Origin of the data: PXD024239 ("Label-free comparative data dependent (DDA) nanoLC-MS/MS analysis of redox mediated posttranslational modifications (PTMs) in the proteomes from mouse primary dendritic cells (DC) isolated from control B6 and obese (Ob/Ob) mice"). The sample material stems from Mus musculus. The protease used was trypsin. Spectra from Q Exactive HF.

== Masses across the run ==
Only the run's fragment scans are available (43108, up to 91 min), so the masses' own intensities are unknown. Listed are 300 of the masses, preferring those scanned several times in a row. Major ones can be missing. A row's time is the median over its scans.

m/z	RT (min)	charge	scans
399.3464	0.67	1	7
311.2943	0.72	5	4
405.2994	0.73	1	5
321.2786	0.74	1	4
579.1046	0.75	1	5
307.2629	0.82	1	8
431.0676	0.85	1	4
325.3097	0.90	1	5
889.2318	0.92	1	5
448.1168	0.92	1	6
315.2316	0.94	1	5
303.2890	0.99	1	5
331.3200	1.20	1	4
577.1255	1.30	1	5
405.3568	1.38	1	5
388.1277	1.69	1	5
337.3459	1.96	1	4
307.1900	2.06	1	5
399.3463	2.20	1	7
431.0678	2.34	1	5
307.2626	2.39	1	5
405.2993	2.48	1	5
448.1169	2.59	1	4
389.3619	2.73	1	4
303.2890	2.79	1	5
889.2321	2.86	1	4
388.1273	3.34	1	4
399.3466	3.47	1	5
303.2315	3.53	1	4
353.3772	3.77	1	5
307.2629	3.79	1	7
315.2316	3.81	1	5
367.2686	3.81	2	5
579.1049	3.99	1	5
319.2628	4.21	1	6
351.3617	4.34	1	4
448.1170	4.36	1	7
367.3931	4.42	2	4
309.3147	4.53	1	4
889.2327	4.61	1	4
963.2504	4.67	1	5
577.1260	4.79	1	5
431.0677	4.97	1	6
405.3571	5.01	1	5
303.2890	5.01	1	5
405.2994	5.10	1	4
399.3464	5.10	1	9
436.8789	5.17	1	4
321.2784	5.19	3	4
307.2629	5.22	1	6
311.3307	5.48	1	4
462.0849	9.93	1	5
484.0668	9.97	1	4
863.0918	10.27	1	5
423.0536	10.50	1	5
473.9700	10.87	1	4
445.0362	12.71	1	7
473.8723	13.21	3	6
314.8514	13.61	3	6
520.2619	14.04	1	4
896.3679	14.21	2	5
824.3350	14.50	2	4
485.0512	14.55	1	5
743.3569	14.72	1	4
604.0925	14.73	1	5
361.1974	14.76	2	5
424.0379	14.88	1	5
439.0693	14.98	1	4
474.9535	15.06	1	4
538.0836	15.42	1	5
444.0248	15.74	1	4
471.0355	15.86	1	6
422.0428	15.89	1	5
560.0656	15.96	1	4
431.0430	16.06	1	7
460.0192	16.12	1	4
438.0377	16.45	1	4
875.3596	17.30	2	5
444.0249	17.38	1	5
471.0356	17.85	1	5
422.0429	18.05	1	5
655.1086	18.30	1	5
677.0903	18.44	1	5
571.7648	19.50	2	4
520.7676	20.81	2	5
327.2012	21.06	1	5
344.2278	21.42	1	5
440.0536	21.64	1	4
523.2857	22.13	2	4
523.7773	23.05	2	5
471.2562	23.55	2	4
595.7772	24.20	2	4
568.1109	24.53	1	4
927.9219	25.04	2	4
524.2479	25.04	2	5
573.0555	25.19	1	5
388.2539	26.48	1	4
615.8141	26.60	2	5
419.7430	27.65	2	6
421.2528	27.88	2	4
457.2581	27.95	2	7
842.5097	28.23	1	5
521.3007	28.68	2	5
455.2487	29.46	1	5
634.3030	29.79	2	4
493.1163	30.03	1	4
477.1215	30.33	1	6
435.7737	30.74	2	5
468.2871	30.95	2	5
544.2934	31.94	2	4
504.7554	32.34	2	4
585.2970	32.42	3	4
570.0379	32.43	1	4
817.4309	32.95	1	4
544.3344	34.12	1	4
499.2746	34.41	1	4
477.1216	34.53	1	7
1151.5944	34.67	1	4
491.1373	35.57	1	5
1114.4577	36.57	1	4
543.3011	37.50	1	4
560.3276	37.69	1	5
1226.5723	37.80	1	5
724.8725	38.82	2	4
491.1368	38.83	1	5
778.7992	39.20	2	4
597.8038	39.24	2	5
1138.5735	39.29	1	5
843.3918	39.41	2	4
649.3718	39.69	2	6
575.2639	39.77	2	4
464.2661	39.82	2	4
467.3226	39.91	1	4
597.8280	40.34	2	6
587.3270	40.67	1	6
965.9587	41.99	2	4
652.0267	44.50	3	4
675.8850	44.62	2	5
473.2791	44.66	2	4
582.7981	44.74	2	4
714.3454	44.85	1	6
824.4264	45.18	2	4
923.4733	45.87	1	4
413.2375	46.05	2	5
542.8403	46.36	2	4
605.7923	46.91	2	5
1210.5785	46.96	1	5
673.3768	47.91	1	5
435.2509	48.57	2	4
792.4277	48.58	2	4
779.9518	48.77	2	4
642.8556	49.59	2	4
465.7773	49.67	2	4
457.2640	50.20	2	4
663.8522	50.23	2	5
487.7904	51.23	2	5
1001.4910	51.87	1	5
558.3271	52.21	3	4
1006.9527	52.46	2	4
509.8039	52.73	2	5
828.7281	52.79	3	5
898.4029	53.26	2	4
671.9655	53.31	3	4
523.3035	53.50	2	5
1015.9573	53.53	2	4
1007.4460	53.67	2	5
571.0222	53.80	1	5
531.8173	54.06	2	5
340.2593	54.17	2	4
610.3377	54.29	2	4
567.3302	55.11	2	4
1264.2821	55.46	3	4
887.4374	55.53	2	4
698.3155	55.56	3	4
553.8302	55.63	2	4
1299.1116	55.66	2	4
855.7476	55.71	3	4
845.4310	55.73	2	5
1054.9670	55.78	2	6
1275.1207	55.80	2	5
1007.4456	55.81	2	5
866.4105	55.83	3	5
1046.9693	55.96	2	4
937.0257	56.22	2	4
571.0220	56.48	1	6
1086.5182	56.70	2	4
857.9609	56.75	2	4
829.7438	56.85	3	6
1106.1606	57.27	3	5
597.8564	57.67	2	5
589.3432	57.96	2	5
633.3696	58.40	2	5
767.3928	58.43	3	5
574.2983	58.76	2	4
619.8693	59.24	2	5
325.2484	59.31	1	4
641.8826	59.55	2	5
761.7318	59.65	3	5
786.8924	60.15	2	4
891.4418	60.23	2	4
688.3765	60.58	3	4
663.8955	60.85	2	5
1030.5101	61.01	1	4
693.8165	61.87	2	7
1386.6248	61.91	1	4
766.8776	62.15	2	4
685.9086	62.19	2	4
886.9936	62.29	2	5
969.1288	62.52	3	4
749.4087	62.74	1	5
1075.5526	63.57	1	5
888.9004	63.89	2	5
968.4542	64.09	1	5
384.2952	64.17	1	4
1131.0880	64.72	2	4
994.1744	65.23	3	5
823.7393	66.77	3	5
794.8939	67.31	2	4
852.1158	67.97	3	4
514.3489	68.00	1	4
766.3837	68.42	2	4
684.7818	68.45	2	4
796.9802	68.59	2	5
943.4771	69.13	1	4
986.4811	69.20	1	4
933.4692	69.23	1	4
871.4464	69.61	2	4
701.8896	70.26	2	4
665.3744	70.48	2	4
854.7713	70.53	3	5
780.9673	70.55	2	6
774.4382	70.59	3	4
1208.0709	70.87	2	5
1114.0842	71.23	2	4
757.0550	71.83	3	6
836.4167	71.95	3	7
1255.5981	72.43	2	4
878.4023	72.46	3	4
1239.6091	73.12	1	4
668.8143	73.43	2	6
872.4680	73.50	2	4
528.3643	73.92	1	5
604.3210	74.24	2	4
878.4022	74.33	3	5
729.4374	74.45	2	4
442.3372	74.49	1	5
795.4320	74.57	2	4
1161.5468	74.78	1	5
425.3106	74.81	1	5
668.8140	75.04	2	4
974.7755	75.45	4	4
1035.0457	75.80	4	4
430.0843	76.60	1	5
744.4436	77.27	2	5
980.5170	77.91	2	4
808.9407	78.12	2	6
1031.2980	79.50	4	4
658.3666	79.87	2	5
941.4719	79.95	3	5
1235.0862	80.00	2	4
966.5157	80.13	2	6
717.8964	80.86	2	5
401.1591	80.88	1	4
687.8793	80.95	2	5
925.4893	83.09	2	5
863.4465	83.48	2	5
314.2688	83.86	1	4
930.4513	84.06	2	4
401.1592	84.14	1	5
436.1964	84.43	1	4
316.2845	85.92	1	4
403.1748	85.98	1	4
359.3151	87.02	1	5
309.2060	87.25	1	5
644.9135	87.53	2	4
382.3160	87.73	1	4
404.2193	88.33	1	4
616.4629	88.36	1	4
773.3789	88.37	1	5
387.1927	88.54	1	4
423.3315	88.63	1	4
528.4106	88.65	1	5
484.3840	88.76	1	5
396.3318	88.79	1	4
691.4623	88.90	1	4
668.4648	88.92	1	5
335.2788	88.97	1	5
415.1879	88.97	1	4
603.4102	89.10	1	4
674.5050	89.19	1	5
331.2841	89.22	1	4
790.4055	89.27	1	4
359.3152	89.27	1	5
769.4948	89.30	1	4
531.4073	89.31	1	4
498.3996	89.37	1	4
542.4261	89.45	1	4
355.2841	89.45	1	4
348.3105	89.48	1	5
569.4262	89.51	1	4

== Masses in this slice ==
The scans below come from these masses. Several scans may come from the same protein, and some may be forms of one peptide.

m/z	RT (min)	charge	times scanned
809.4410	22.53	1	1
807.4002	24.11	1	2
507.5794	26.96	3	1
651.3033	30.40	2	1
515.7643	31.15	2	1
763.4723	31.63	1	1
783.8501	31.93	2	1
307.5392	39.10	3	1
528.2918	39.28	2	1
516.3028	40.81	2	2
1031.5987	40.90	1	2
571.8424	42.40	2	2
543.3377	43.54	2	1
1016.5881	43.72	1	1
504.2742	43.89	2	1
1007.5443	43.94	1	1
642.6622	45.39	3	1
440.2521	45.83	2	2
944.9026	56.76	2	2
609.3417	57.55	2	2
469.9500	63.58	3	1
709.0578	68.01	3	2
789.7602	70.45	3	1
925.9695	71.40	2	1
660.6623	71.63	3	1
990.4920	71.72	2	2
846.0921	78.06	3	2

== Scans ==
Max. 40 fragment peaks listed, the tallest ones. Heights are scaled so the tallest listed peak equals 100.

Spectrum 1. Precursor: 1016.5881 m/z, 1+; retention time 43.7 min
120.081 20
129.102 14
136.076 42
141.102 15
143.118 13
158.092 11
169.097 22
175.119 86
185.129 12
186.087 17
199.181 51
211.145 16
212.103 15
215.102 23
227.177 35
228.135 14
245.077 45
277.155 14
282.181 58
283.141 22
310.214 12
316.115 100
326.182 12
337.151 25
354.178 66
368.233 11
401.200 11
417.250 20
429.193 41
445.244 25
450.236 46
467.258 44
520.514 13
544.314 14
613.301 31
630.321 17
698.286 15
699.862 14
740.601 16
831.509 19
Marked peaks: y(1) = 175.119, y(7) = 831.509, b(2) = 186.087, b(3) = 283.141, b(4) = 354.178, b(5) = 467.258, b(6) = 630.321, b(4)-NH3 = 337.151, b(5)-NH3 = 450.236, b(6)-NH3 = 613.301, a(2) = 158.092, a(4) = 326.182, internal PAL = 282.181, internal PALY = 445.244, internal PALYV = 544.314, Y immonium = 136.076
Possible identities:
#1 ANPALYVLR	99%
From: Pre-mRNA-processing-splicing factor 8 (Prpf8, Q99PV0)

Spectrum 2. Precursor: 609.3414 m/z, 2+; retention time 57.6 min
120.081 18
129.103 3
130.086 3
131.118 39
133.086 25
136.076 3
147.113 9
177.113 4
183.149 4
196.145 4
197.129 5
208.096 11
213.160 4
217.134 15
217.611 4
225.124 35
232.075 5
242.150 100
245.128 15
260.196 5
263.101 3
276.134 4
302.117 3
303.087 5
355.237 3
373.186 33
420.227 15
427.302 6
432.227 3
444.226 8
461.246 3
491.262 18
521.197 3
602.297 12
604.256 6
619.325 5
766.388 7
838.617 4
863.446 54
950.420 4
Marked peaks: y(1) = 147.113, y(2) = 260.196, y(3) = 420.227, y(4) = 491.262, y(5) = 619.325, y(6) = 766.388, y(7) = 863.446, y(7) 2+ = 432.227, b(2) = 242.150, b(3) = 355.237, y(1)-H2O = 129.103, y(1)-NH3 = 130.086, y(5)-NH3 = 602.297, b(2)-NH3 = 225.124, internal PF-CO = 217.134, internal AC(cam) = 232.075, internal PF = 245.128, internal FQ = 276.134, internal PFQ = 373.186, internal PFQA = 444.226, internal PFQAC(cam) = 604.256, F immonium = 120.081
Possible identities:
#1 LQLPFQAC(cam)LK	99%
From: Pre-mRNA-processing-splicing factor 8 (Prpf8, Q99PV0)

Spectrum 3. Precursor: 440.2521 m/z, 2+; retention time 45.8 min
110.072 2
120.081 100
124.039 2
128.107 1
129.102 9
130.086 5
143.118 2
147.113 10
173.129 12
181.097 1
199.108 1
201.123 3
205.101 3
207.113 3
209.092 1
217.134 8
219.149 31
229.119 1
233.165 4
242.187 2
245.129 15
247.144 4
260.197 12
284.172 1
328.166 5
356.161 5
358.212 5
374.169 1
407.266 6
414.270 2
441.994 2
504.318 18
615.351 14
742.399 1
Marked peaks: y(1) = 147.113, y(2) = 260.197, y(3) = 407.266, y(4) = 504.318, b(2) = 247.144, y(1)-H2O = 129.102, y(1)-NH3 = 130.086, y(2)-H2O = 242.187, y(5)-H2O = 615.351, a(2) = 219.149, internal VE-CO = 201.123, internal PF-CO = 217.134, internal VE = 229.119, internal PF = 245.129, internal EPF-H2O = 356.161, internal PFL = 358.212, internal EPF = 374.169, F immonium = 120.081
Possible identities:
#1 FVEPFLK	99%
From: Pre-mRNA-processing-splicing factor 8 (Prpf8, Q99PV0)

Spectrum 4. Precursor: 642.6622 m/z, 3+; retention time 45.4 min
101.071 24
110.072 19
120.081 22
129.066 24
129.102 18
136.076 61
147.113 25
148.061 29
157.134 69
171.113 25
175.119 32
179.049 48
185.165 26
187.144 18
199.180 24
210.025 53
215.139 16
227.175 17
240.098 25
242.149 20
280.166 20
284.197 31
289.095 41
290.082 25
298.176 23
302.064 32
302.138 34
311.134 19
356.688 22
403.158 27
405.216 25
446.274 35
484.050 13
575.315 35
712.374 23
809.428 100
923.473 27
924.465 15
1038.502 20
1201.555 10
Marked peaks: y(1) = 175.119, y(4) = 446.274, y(5) = 575.315, y(6) = 712.374, y(6) 2+ = 356.688, y(7) = 809.428, y(7) 2+ = 405.216, y(8) = 923.473, y(9) = 1038.502, y(10) = 1201.555, b(2) = 171.113, b(3) = 284.197, Q immonium = 101.071, H immonium = 110.072, Y immonium = 136.076
Possible identities:
#1 LGLIEQAYDNPHEALSR	99%
From: Pre-mRNA-processing-splicing factor 8 (Prpf8, Q99PV0)

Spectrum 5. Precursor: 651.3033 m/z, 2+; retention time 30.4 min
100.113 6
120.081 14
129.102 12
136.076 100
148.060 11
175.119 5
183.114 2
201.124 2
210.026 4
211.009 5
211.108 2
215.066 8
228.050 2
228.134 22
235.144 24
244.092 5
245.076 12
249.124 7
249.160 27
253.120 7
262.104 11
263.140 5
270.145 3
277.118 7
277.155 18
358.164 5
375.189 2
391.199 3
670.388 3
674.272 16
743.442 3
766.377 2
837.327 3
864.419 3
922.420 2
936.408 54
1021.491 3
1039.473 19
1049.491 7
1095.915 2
Marked peaks: y(2) = 253.120, y(6) = 766.377, y(9) = 1039.473, b(2) = 263.140, b(8) = 936.408, b(9) = 1049.491, a(2) = 235.144, internal ED = 245.076, internal LY-CO = 249.160, internal LY = 277.155, internal EDL = 358.164, Y immonium = 136.076
Possible identities:
#1 VYSADREDLYA	55%
#2 none of these	45%
From: Pre-mRNA-processing-splicing factor 8 (Prpf8, Q99PV0), if the peptide is right

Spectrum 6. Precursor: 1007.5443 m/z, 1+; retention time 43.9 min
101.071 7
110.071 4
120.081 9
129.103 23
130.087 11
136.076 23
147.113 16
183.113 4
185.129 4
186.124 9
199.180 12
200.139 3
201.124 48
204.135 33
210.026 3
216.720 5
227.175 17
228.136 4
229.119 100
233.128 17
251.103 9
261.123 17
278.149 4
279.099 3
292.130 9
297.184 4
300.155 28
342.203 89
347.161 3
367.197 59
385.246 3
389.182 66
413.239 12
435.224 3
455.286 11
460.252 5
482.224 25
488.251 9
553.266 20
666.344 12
Marked peaks: y(1) = 147.113, y(2) = 204.135, y(3) = 367.197, y(4) = 482.224, y(5) = 553.266, y(6) = 666.344, b(2) = 229.119, b(3) = 342.203, b(4) = 455.286, y(1)-H2O = 129.103, y(2)-H2O = 186.124, a(2) = 201.124, internal LA = 185.129, internal LI-CO = 199.180, internal LI = 227.175, internal DY-CO = 251.103, internal DY = 279.099, internal LAD = 300.155, internal ILAD = 413.239, Y immonium = 136.076
Possible identities:
#1 DLILADYGK	99%
From: Pre-mRNA-processing-splicing factor 8 (Prpf8, Q99PV0)

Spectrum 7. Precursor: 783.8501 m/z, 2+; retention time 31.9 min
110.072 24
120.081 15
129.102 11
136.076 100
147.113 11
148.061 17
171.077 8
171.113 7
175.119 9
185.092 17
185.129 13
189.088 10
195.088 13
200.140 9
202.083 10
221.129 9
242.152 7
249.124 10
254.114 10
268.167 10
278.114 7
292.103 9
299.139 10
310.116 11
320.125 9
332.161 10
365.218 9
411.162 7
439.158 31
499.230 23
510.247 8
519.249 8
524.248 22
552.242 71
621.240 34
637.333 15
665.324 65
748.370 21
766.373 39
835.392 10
Marked peaks: y(1) = 148.061, b(2) = 195.088, b(3) = 310.116, b(4) = 439.158, b(5) = 552.242, b(6) = 665.324, b(7) = 766.373, b(3)-H2O = 292.103, b(7)-H2O = 748.370, b(8)-H2O = 835.392, b(10)-H2O 2+ = 519.249, a(4) = 411.162, a(5) = 524.248, a(6) = 637.333, internal TS-H2O = 171.077, internal TS = 189.088, internal SN = 202.083, internal NY = 278.114, H immonium = 110.072, Y immonium = 136.076
Possible identities:
#1 HGDEIITSTTSNYE	99%
From: Pre-mRNA-processing-splicing factor 8 (Prpf8, Q99PV0)

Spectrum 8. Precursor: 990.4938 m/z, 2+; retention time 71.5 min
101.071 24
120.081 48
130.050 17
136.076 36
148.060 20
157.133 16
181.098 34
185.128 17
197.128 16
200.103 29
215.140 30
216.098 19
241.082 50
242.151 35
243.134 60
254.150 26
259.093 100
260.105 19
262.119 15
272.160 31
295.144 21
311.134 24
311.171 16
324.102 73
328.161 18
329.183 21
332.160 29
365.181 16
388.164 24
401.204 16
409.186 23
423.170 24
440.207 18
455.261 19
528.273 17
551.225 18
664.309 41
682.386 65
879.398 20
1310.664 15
Marked peaks: y(1) = 148.060, b(2) = 324.102, b(3) = 423.170, b(4) = 551.225, b(5) = 664.309, b(7) = 879.398, y(1)-H2O = 130.050, y(2)-H2O = 259.093, internal ISA-H2O = 254.150, internal ISA = 272.160, internal QLS-H2O = 311.171, internal QAQ = 328.161, internal QLS = 329.183, internal C(cam)VQ = 388.164, internal SALE = 401.204, Q immonium = 101.071, Y immonium = 136.076
Possible identities:
#1 YC(cam)VQLSQIQAQISALEE	85%
#2 none of these	15%
From: Keratin, type I cytoskeletal 10 (KRT10, P13645, Homo sapiens) (or a close relative), a common contaminant

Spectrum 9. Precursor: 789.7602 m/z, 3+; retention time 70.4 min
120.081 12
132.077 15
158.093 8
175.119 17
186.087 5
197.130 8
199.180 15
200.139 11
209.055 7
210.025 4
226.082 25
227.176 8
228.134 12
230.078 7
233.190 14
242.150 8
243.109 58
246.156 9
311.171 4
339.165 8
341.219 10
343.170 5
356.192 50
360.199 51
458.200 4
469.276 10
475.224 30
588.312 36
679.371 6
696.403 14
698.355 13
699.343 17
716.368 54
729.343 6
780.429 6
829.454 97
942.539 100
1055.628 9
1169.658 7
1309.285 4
Marked peaks: y(1) = 175.119, y(2) = 246.156, y(3) = 360.199, y(4) = 475.224, y(5) = 588.312, y(6) = 716.368, y(7) = 829.454, y(8) = 942.539, y(9) = 1055.628, y(10) = 1169.658, b(2) = 243.109, b(3) = 356.192, b(4) = 469.276, b(6) = 696.403, y(1)-NH3 = 158.093, y(3)-NH3 = 343.170, y(4)-NH3 = 458.200, y(6)-H2O = 698.355, y(6)-NH3 = 699.343, b(2)-NH3 = 226.082, b(3)-NH3 = 339.165, b(6)-NH3 = 679.371, b(7)-NH3 = 780.429, internal NA = 186.087, internal IL-CO = 199.180, internal LN-CO = 200.139, internal IL = 227.176, internal LN = 228.134, internal DN = 230.078, internal QI = 242.150, internal ILN = 341.219
Possible identities:
#1 NQILNLTTDNANILLQIDNAR	99%
From: Keratin, type I cytoskeletal 10 (KRT10, P13645, Homo sapiens) (or a close relative), a common contaminant

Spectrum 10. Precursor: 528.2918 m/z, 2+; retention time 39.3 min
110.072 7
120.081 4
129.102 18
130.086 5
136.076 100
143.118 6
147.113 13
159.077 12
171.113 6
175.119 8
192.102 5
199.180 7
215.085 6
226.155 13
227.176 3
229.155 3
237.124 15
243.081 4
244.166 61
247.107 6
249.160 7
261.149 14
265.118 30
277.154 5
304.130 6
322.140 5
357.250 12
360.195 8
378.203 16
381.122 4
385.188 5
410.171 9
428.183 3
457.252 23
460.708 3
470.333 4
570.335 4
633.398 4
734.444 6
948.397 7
Marked peaks: y(1) = 147.113, y(2) = 244.166, y(3) = 357.250, y(4) = 470.333, y(5) = 633.398, y(6) = 734.444, b(2) = 159.077, b(3) = 322.140, y(1)-H2O = 129.102, y(1)-NH3 = 130.086, y(2)-H2O = 226.155, b(3)-H2O = 304.130, internal IL-CO = 199.180, internal IL = 227.176, internal YT-CO = 237.124, internal YT-H2O = 247.107, internal YI-CO = 249.160, internal YT = 265.118, internal YI = 277.154, internal TYI-H2O = 360.195, internal TYI = 378.203, internal YTY-H2O = 410.171, internal YTY = 428.183, Y immonium = 136.076
Possible identities:
#1 TGYTYILPK	99%
From: Pre-mRNA-processing-splicing factor 8 (Prpf8, Q99PV0)

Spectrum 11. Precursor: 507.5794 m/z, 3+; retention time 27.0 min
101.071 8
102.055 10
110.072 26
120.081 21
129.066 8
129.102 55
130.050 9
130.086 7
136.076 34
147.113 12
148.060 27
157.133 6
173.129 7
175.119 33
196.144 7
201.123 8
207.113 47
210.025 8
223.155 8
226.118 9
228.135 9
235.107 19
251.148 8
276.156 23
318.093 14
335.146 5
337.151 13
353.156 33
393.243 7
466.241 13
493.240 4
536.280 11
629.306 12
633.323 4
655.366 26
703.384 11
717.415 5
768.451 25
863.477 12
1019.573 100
Marked peaks: y(1) = 148.060, y(2) = 276.156, b(3) = 353.156, b(4) = 466.241, b(5) = 629.306, y(1)-H2O = 130.050, b(3)-H2O = 335.146, internal SDD = 318.093, E immonium = 102.055, H immonium = 110.072, Y immonium = 136.076
Possible identities:
#1 TNHIYVSSDDIKE	90%
From: Pre-mRNA-processing-splicing factor 8 (Prpf8, Q99PV0)

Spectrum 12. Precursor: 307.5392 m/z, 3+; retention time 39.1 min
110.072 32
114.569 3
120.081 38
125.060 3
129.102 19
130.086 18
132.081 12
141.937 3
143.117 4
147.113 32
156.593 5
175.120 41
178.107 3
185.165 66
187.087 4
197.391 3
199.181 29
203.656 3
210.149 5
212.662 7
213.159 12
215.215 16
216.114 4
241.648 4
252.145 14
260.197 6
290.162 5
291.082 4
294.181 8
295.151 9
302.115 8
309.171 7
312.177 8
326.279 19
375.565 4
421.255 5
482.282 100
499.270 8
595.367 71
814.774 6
Marked peaks: y(1) = 175.120, y(2) = 312.177, y(2) 2+ = 156.593, y(4) = 482.282, y(4) 2+ = 241.648, y(5) = 595.367, y(2)-NH3 = 295.151, a(2) = 199.181, internal LV-CO = 185.165, internal LV = 213.159, internal LGLH = 421.255, H immonium = 110.072
Possible identities:
#1 LLVLGLHR	95%
From: Pre-mRNA-processing-splicing factor 8 (Prpf8, Q99PV0)

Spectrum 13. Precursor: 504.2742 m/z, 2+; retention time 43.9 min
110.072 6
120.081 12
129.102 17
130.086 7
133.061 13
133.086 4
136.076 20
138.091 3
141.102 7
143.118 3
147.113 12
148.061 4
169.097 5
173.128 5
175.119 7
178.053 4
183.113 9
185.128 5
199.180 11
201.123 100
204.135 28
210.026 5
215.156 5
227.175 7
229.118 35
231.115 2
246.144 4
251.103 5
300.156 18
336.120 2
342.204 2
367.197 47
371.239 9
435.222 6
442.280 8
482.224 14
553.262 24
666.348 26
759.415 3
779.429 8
Same neutral mass as scan 6, in a different charge state and at about the same time. The peaks in common include that scan's b(2), b(3), y(1), y(2), y(3), y(4), y(5) and y(6).
Marked peaks: y(1) = 147.113, y(2) = 204.135, y(3) = 367.197, y(4) = 482.224, y(5) = 553.262, y(6) = 666.348, y(7) = 779.429, b(2) = 229.118, b(3) = 342.204, y(1)-H2O = 129.102, y(1)-NH3 = 130.086, a(2) = 201.123, internal LA = 185.128, internal LI-CO = 199.180, internal LI = 227.175, internal LAD = 300.156, internal DYG = 336.120, Y immonium = 136.076
Possible identities:
#1 DLILADYGK	99%
From: Pre-mRNA-processing-splicing factor 8 (Prpf8, Q99PV0)

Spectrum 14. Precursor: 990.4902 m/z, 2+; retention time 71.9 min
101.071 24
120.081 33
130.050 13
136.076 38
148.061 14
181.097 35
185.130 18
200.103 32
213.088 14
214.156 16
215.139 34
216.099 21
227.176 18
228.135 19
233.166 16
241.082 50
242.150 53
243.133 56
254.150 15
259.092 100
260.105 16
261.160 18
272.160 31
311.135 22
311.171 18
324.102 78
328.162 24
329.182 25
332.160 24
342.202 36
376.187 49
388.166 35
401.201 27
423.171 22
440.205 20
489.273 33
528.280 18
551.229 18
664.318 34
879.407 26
Same precursor as scan 8 and at about the same time. Recurring here: scan 8's b(2), b(3), b(4), b(5), b(7) and y(1).
Marked peaks: y(1) = 148.061, b(2) = 324.102, b(3) = 423.171, b(4) = 551.229, b(5) = 664.318, b(7) = 879.407, y(1)-H2O = 130.050, y(2)-H2O = 259.092, internal ISA-H2O = 254.150, internal ISA = 272.160, internal QLS-H2O = 311.171, internal QAQ = 328.162, internal QLS = 329.182, internal C(cam)VQ = 388.166, Q immonium = 101.071, Y immonium = 136.076
Possible identities:
#1 YC(cam)VQLSQIQAQISALEE	90%
From: Keratin, type I cytoskeletal 10 (KRT10, P13645, Homo sapiens) (or a close relative), a common contaminant

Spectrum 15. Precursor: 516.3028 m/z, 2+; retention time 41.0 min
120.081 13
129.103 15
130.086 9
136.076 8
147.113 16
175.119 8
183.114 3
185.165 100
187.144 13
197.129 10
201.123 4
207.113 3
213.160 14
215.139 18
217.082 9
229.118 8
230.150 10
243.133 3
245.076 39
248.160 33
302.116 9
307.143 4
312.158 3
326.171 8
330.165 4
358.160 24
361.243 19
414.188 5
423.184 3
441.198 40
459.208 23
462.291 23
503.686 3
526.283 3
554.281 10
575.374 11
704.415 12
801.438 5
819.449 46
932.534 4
Marked peaks: y(1) = 147.113, y(2) = 248.160, y(3) = 361.243, y(4) = 462.291, y(5) = 575.374, y(6) = 704.415, y(7) = 819.449, y(8) = 932.534, b(2) = 213.160, y(1)-H2O = 129.103, y(1)-NH3 = 130.086, y(2)-H2O = 230.150, y(7)-H2O = 801.438, a(2) = 185.165, internal LT-CO = 187.144, internal LT-H2O = 197.129, internal LD-CO = 201.123, internal LT = 215.139, internal DE-CO = 217.082, internal LD = 229.118, internal EL = 243.133, internal DE = 245.076, internal LDE = 358.160, internal DELT = 459.208
Possible identities:
#1 VLDELTLTK	99%
From: Keratin, type I cytoskeletal 10 (KRT10, P13645, Homo sapiens) (or a close relative), a common contaminant

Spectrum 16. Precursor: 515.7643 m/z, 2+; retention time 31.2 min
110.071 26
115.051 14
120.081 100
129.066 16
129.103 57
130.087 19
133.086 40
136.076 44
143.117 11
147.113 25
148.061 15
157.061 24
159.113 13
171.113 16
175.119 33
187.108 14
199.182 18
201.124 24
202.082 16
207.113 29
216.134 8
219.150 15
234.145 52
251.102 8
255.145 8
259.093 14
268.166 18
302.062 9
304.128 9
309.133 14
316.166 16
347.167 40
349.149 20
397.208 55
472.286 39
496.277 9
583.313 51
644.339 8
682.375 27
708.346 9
Marked peaks: y(1) = 147.113, y(2) = 234.145, y(3) = 397.208, y(4) = 496.277, y(5) = 583.313, y(6) = 682.375, b(2) = 202.082, b(3) = 349.149, y(1)-H2O = 129.103, y(1)-NH3 = 130.087, y(2)-H2O = 216.134, internal VS-CO = 159.113, internal VS = 187.108, internal YS = 251.102, F immonium = 120.081, Y immonium = 136.076
Possible identities:
#1 NSFVSVYSK	99%
From: Pre-mRNA-processing-splicing factor 8 (Prpf8, Q99PV0)

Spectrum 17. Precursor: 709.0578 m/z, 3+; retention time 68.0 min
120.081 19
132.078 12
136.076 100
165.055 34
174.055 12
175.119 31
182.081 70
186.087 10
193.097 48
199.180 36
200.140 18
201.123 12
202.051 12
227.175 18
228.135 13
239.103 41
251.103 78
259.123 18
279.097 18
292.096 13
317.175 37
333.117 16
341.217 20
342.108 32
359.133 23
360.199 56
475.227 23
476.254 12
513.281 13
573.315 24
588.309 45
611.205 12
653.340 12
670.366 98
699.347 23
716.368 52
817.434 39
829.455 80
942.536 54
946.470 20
Against scan 9, this peptide measures about 242.11 Da lighter. Recurring here: that scan's y(1), y(3), y(4), y(5), y(6), y(7) and y(8). Shifted by that mass: scan 9's b(4) to 227.175 (b(2) here).
Marked peaks: y(1) = 175.119, y(3) = 360.199, y(4) = 475.227, y(5) = 588.309, y(6) = 716.368, y(7) = 829.455, y(8) = 942.536, b(2) = 227.175, b(3) = 341.217, y(6)-NH3 = 699.347, a(2) = 199.180
Possible identities:
#1 ILNLTTDNANILLQIDNAR	99%
From: Keratin, type I cytoskeletal 10 (KRT10, P13645, Homo sapiens) (or a close relative), a common contaminant

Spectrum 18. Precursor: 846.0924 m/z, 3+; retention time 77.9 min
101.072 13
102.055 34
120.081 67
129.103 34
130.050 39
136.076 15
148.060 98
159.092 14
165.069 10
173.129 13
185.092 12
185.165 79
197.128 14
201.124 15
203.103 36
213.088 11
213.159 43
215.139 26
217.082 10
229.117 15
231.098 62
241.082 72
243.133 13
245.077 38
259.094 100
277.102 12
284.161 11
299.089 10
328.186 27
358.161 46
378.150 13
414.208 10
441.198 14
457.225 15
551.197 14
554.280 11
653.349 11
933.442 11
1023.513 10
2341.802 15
Marked peaks: y(1) = 148.060, y(2) = 277.102, y(3) = 378.150, y(16) 2+ = 933.442, b(2) = 213.159, b(3) = 328.186, b(4) = 457.225, b(18) 2+ = 1023.513, y(1)-H2O = 130.050, y(2)-H2O = 259.094, b(6)-H2O = 653.349, a(2) = 185.165, internal SL-CO = 173.129, internal LT-H2O = 197.128, internal SL = 201.124, internal TE-CO = 203.103, internal TE-H2O = 213.088, internal LT = 215.139, internal ES = 217.082, internal LD = 229.117, internal TE = 231.098, internal EL = 243.133, internal DE = 245.077, internal LDE = 358.161, Q immonium = 101.072, E immonium = 102.055
Possible identities:
#1 VLDELTLTKADLEM(ox)QIESLTEE	90%
From: Keratin, type I cytoskeletal 10 (KRT10, P13645, Homo sapiens) (or a close relative), a common contaminant

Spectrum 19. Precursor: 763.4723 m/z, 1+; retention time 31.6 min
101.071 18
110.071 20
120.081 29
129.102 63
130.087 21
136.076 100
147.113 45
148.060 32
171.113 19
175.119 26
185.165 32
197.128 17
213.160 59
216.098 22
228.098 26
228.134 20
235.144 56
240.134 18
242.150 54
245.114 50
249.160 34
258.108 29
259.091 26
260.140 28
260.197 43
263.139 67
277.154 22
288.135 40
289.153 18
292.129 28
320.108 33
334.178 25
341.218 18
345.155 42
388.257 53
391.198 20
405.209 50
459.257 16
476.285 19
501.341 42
Marked peaks: y(1) = 147.113, y(2) = 260.197, y(4) = 388.257, y(5) = 501.341, b(2) = 263.139, y(1)-H2O = 129.102, a(2) = 235.144, internal LGA = 242.150, internal YLG = 334.178, Y immonium = 136.076
Possible identities:
#1 VYLGALK	99%
From: Pre-mRNA-processing-splicing factor 8 (Prpf8, Q99PV0) (or a close relative)

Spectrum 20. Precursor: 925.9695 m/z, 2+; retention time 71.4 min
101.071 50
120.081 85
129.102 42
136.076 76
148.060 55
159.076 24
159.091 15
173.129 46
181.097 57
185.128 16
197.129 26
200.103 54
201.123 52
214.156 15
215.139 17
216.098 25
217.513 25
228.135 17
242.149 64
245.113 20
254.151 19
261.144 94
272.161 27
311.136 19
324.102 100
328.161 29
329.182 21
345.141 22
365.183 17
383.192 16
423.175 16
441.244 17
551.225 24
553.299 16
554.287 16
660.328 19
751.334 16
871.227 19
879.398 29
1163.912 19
Compared with scan 14, this peptide measures about 129.04 Da lighter. The peaks in common include that scan's b(2), b(3), b(4), b(7) and y(1).
Marked peaks: y(1) = 148.060, y(2) = 261.144, b(2) = 324.102, b(3) = 423.175, b(4) = 551.225, b(6) = 751.334, b(7) = 879.398, internal ISA-H2O = 254.151, internal ISA = 272.161, internal QAQ = 328.161, internal QLS = 329.182, internal QIQA = 441.244, Q immonium = 101.071, Y immonium = 136.076
Possible identities:
#1 YC(cam)VQLSQIQAQISALE	90%
From: Keratin, type I cytoskeletal 10 (KRT10, P13645, Homo sapiens) (or a close relative), a common contaminant

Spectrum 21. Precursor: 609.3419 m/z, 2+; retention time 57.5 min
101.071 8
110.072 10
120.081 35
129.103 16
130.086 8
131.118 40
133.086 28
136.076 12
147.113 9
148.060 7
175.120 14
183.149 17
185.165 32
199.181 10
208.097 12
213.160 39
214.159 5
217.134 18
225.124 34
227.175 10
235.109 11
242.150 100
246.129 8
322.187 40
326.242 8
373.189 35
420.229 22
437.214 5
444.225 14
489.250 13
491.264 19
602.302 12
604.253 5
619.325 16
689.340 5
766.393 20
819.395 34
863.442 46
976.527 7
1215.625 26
The same precursor as scan 2 and at about the same time. Shared peaks include that scan's b(2), y(1), y(3), y(4), y(5), y(6) and y(7).
Marked peaks: y(1) = 147.113, y(3) = 420.229, y(4) = 491.264, y(5) = 619.325, y(6) = 766.393, y(7) = 863.442, y(8) = 976.527, b(2) = 242.150, y(1)-H2O = 129.103, y(1)-NH3 = 130.086, y(5)-NH3 = 602.302, b(2)-NH3 = 225.124, internal PFQ = 373.189, internal PFQA = 444.225, internal PFQAC(cam) = 604.253, Q immonium = 101.071, F immonium = 120.081
Possible identities:
#1 LQLPFQAC(cam)LK	99%
From: Pre-mRNA-processing-splicing factor 8 (Prpf8, Q99PV0)

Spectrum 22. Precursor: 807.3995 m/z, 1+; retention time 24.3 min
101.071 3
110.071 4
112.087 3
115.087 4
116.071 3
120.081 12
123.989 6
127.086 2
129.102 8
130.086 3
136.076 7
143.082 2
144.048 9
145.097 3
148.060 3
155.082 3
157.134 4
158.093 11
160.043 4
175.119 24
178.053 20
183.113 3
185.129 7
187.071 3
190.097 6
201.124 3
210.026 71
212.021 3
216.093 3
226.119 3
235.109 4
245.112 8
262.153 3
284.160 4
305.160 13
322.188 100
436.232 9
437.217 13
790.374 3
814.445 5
Marked peaks: y(1) = 175.119, y(2) = 322.188, y(3) = 437.217, b(2) = 185.129, a(2) = 157.134, p-NH3 = 790.374, internal AA-CO = 115.087, internal AA = 143.082, internal AD = 187.071, R-NH3 immonium = 112.087, F immonium = 120.081
Possible identities:
#1 LAADDFR	98%
From: Keratin, type I cytoskeletal 10 (KRT10, P13645, Homo sapiens) (or a close relative), a common contaminant

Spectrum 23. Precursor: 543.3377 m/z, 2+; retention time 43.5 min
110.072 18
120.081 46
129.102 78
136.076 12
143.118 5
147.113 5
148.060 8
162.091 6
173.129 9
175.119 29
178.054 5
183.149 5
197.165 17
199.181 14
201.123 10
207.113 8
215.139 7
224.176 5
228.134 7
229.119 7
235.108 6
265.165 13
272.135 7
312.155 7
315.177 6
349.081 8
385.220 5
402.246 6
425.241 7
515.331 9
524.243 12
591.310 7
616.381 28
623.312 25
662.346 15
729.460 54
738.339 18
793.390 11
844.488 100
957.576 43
Marked peaks: y(1) = 175.119, y(3) = 402.246, y(4) = 515.331, y(5) = 616.381, y(6) = 729.460, y(7) = 844.488, y(8) = 957.576, y(2)-NH3 = 272.135, y(3)-NH3 = 385.220, b(2)-H2O = 224.176, internal ID-CO = 201.123, internal LT = 215.139, internal LN = 228.134, internal ID = 229.119
Possible identities:
#1 KIDLTLLNR	99%
From: Pre-mRNA-processing-splicing factor 8 (Prpf8, Q99PV0)

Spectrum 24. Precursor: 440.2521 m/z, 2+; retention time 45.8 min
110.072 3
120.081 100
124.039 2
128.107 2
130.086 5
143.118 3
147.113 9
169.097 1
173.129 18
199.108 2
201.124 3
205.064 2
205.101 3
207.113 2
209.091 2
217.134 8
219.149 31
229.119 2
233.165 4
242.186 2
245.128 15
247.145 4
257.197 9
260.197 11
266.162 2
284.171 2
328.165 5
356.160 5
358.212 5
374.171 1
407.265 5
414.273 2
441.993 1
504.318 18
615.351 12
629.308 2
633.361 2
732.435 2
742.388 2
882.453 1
Same precursor as scan 3 and at about the same time. Shared peaks include that scan's b(2), y(1), y(2), y(3) and y(4).
Marked peaks: y(1) = 147.113, y(2) = 260.197, y(3) = 407.265, y(4) = 504.318, y(5) = 633.361, y(6) = 732.435, b(2) = 247.145, y(1)-NH3 = 130.086, y(2)-H2O = 242.186, y(5)-H2O = 615.351, a(2) = 219.149, internal VE-CO = 201.124, internal PF-CO = 217.134, internal VE = 229.119, internal PF = 245.128, internal EPF-H2O = 356.160, internal PFL = 358.212, internal EPF = 374.171, F immonium = 120.081
Possible identities:
#1 FVEPFLK	99%
From: Pre-mRNA-processing-splicing factor 8 (Prpf8, Q99PV0)

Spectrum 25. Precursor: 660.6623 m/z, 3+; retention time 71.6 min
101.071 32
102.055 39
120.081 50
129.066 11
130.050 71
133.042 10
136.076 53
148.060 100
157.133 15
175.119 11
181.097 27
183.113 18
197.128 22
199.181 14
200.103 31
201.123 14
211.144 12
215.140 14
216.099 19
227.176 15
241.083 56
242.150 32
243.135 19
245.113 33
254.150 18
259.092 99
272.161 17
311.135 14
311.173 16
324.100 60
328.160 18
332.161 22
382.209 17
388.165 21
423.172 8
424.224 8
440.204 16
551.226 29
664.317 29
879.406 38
Same neutral mass as scan 14, at another charge and at about the same time. Recurring here: that scan's b(2), b(3), b(4), b(5), b(7) and y(1).
Marked peaks: y(1) = 148.060, b(2) = 324.100, b(3) = 423.172, b(4) = 551.226, b(5) = 664.317, b(7) = 879.406, y(1)-H2O = 130.050, y(2)-H2O = 259.092, internal LS-H2O = 183.113, internal QA = 200.103, internal LS = 201.123, internal LE-CO = 215.140, internal SQ = 216.099, internal QL = 242.150, internal LE = 243.135, internal ISA-H2O = 254.150, internal ISA = 272.161, internal QAQ = 328.160, internal C(cam)VQ = 388.165, Q immonium = 101.071, E immonium = 102.055, C(cam) immonium = 133.042, Y immonium = 136.076
Possible identities:
#1 YC(cam)VQLSQIQAQISALEE	90%
From: Keratin, type I cytoskeletal 10 (KRT10, P13645, Homo sapiens) (or a close relative), a common contaminant

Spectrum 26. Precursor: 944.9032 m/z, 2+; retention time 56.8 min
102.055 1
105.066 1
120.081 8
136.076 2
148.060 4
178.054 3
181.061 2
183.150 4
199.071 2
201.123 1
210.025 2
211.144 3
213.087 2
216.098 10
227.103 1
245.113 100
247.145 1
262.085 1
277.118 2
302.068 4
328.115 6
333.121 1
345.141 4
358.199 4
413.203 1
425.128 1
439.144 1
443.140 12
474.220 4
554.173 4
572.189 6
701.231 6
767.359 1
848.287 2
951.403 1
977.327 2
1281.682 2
Marked peaks: y(1) = 148.060, y(2) = 245.113, y(3) = 358.199, b(2) = 216.098, b(3) = 345.141, b(7) = 767.359, y(2)-H2O = 227.103, b(2)-NH3 = 199.071, b(3)-NH3 = 328.115, internal PL-CO = 183.150, internal PL = 211.144, internal PD = 213.087, internal EF = 277.118, internal PDDD = 443.140, internal PDDDE = 572.189, internal PDDDEE = 701.231, E immonium = 102.055, F immonium = 120.081
Possible identities:
#1 SQEPLPDDDEEFELPE	90%
From: Pre-mRNA-processing-splicing factor 8 (Prpf8, Q99PV0)

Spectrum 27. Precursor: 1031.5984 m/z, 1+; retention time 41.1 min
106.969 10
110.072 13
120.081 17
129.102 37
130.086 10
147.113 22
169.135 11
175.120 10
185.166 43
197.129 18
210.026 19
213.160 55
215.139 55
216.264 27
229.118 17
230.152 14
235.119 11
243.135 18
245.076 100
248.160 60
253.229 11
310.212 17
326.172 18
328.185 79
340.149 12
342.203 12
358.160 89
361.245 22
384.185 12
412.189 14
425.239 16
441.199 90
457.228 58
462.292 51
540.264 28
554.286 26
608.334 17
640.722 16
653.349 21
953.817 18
Same neutral mass as scan 15, in a different charge state and at about the same time. The peaks in common include that scan's b(2), y(1), y(2), y(3) and y(4).
Marked peaks: y(1) = 147.113, y(2) = 248.160, y(3) = 361.245, y(4) = 462.292, b(2) = 213.160, b(3) = 328.185, b(4) = 457.228, y(1)-H2O = 129.102, y(2)-H2O = 230.152, b(6)-H2O = 653.349, a(2) = 185.166, internal LDE-H2O = 340.149, internal LDE = 358.160
Possible identities:
#1 VLDELTLTK	99%
From: Keratin, type I cytoskeletal 10 (KRT10, P13645, Homo sapiens) (or a close relative), a common contaminant

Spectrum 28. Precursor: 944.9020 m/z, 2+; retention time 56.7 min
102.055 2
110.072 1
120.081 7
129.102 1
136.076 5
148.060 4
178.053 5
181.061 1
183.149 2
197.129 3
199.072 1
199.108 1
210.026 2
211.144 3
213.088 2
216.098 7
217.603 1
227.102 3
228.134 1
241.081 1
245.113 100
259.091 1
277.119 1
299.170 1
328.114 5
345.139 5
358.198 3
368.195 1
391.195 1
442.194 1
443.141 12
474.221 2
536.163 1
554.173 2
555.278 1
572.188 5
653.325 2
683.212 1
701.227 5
Same precursor as scan 26 and at about the same time. Shared peaks include scan 26's b(2), b(3), y(1), y(2) and y(3).
Marked peaks: y(1) = 148.060, y(2) = 245.113, y(3) = 358.198, b(2) = 216.098, b(3) = 345.139, b(4) = 442.194, b(5) = 555.278, y(2)-H2O = 227.102, b(2)-NH3 = 199.072, b(3)-NH3 = 328.114, internal PL-CO = 183.149, internal PL = 211.144, internal PD = 213.088, internal EE-H2O = 241.081, internal EE = 259.091, internal EF = 277.119, internal PDDD = 443.141, internal PDDDE = 572.188, internal PDDDEE = 701.227, E immonium = 102.055, F immonium = 120.081
Possible identities:
#1 SQEPLPDDDEEFELPE	90%
From: Pre-mRNA-processing-splicing factor 8 (Prpf8, Q99PV0)

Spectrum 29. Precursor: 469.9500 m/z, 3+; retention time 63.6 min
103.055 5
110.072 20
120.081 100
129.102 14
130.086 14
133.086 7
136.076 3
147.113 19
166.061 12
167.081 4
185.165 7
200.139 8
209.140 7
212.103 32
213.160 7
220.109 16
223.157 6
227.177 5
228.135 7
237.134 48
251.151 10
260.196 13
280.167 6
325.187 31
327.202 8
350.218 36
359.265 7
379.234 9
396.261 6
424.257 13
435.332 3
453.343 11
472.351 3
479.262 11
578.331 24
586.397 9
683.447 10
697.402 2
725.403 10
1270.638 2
Marked peaks: y(1) = 147.113, y(2) = 260.196, y(3) = 359.265, y(4) = 472.351, y(5) = 586.397, y(6) = 683.447, b(2) = 237.134, b(3) = 350.218, b(5) = 578.331, b(6) = 725.403, y(1)-H2O = 129.102, y(1)-NH3 = 130.086, a(2) = 209.140, a(6) = 697.402, internal IV-CO = 185.165, internal NI-CO = 200.139, internal PN = 212.103, internal IV = 213.160, internal HL-CO = 223.157, internal LL = 227.177, internal NI = 228.135, internal HL = 251.151, internal PNI = 325.187, internal NIV = 327.202, internal PNIV = 424.257, internal HLLD = 479.262, H immonium = 110.072, F immonium = 120.081
Possible identities:
#1 VHLLDFPNIVIK	99%
From: Pre-mRNA-processing-splicing factor 8 (Prpf8, Q99PV0)

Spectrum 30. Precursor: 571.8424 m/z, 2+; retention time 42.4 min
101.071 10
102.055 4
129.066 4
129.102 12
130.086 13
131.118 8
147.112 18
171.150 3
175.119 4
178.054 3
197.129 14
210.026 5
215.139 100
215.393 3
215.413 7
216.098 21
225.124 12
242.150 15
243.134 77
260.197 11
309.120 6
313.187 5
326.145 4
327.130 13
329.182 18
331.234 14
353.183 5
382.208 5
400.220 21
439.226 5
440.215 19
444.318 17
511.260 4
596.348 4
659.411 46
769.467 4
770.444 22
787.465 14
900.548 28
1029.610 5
Marked peaks: y(1) = 147.112, y(2) = 260.197, y(3) = 331.234, y(4) = 444.318, y(6) = 659.411, y(7) = 787.465, y(8) = 900.548, b(2) = 243.134, y(1)-H2O = 129.102, y(1)-NH3 = 130.086, y(7)-NH3 = 770.444, b(2)-H2O = 225.124, a(2) = 215.139, internal QS = 216.098, internal LQ = 242.150, internal QLA = 313.187, internal LQS = 329.182, internal SQLA = 400.220, Q immonium = 101.071, E immonium = 102.055
Possible identities:
#1 IELQSQLALK	99%
From: Keratin, type I cytoskeletal 10 (KRT10, P13645, Homo sapiens) (or a close relative), a common contaminant

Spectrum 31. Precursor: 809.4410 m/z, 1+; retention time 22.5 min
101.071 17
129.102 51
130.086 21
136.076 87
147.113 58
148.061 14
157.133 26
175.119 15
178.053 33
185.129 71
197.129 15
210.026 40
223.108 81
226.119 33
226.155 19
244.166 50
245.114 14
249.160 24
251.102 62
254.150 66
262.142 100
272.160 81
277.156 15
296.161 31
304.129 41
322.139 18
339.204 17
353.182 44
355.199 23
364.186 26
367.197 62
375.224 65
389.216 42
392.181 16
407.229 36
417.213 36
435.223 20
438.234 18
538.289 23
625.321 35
Marked peaks: y(1) = 147.113, y(2) = 262.142, y(3) = 375.224, y(4) = 538.289, y(5) = 625.321, b(2) = 185.129, b(3) = 272.160, b(4) = 435.223, y(1)-H2O = 129.102, b(4)-H2O = 417.213, a(2) = 157.133, a(3) = 244.166, a(4) = 407.229, internal SY-CO = 223.108, internal YL-CO = 249.160, internal SY = 251.102, internal YL = 277.156, internal ASY-H2O = 304.129, internal ASY = 322.139, internal SYL = 364.186, internal YLD = 392.181, Y immonium = 136.076
Possible identities:
#1 LASYLDK	99%
From: Keratin, type I cytoskeletal 10 (KRT10, P13645, Homo sapiens) (or a close relative), a common contaminant

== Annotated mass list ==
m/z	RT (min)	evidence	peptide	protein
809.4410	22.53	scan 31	LASYLDK	KRT10 of Homo sapiens (or a close relative), a contaminant
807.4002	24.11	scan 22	LAADDFR	KRT10 of Homo sapiens (or a close relative), a contaminant
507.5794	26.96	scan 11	TNHIYVSSDDIKE	Prpf8
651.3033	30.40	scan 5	VYSADREDLYA (uncertain)	Prpf8, if the peptide is right
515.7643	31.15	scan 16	NSFVSVYSK	Prpf8
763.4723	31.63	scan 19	VYLGALK	Prpf8 (or a close relative)
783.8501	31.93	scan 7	HGDEIITSTTSNYE	Prpf8
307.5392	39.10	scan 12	LLVLGLHR	Prpf8
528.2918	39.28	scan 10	TGYTYILPK	Prpf8
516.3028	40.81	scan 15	VLDELTLTK	KRT10 of Homo sapiens (or a close relative), a contaminant
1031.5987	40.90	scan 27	VLDELTLTK	KRT10 of Homo sapiens (or a close relative), a contaminant
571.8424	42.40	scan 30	IELQSQLALK	KRT10 of Homo sapiens (or a close relative), a contaminant
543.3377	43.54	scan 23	KIDLTLLNR	Prpf8
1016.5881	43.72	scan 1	ANPALYVLR	Prpf8
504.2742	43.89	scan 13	DLILADYGK	Prpf8
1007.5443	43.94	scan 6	DLILADYGK	Prpf8
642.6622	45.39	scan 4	LGLIEQAYDNPHEALSR	Prpf8
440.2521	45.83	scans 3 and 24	FVEPFLK	Prpf8
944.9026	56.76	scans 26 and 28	SQEPLPDDDEEFELPE	Prpf8
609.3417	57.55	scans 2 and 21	LQLPFQAC(cam)LK	Prpf8
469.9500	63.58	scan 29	VHLLDFPNIVIK	Prpf8
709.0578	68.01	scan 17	ILNLTTDNANILLQIDNAR	KRT10 of Homo sapiens (or a close relative), a contaminant
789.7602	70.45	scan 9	NQILNLTTDNANILLQIDNAR	KRT10 of Homo sapiens (or a close relative), a contaminant
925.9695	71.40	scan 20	YC(cam)VQLSQIQAQISALE	KRT10 of Homo sapiens (or a close relative), a contaminant
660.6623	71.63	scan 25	YC(cam)VQLSQIQAQISALEE	KRT10 of Homo sapiens (or a close relative), a contaminant
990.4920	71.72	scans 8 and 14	YC(cam)VQLSQIQAQISALEE	KRT10 of Homo sapiens (or a close relative), a contaminant
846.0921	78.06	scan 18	VLDELTLTKADLEM(ox)QIESLTEE	KRT10 of Homo sapiens (or a close relative), a contaminant

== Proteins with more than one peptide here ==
- Scans 1, 2, 3, 4, 6, 7, 10, 11, 12, 13, 16, 19, 21, 23, 24, 26, 28 and 29: 14 peptides of Pre-mRNA-processing-splicing factor 8 (Prpf8, Q99PV0). These scans cover residues 87-93, 367-389, 864-880, 987-995, 1050-1057, 1172-1180, 1736-1744, 1874-1885, 1889-1898, 1985-1993, 2050-2063 and 2087-2108 of its 2335 residues. 1 of the peptides could also come from a close relative. Scan 5 may belong here too.
- Scans 8, 9, 14, 15, 17, 18, 20, 22, 25, 27, 30 and 31: 9 peptides of Keratin, type I cytoskeletal 10 (KRT10, P13645, Homo sapiens), a common contaminant. These scans cover residues 157-163, 208-235, 258-279, 377-386 and 400-416 of its 584 residues. 3 of the peptides could also come from a close relative.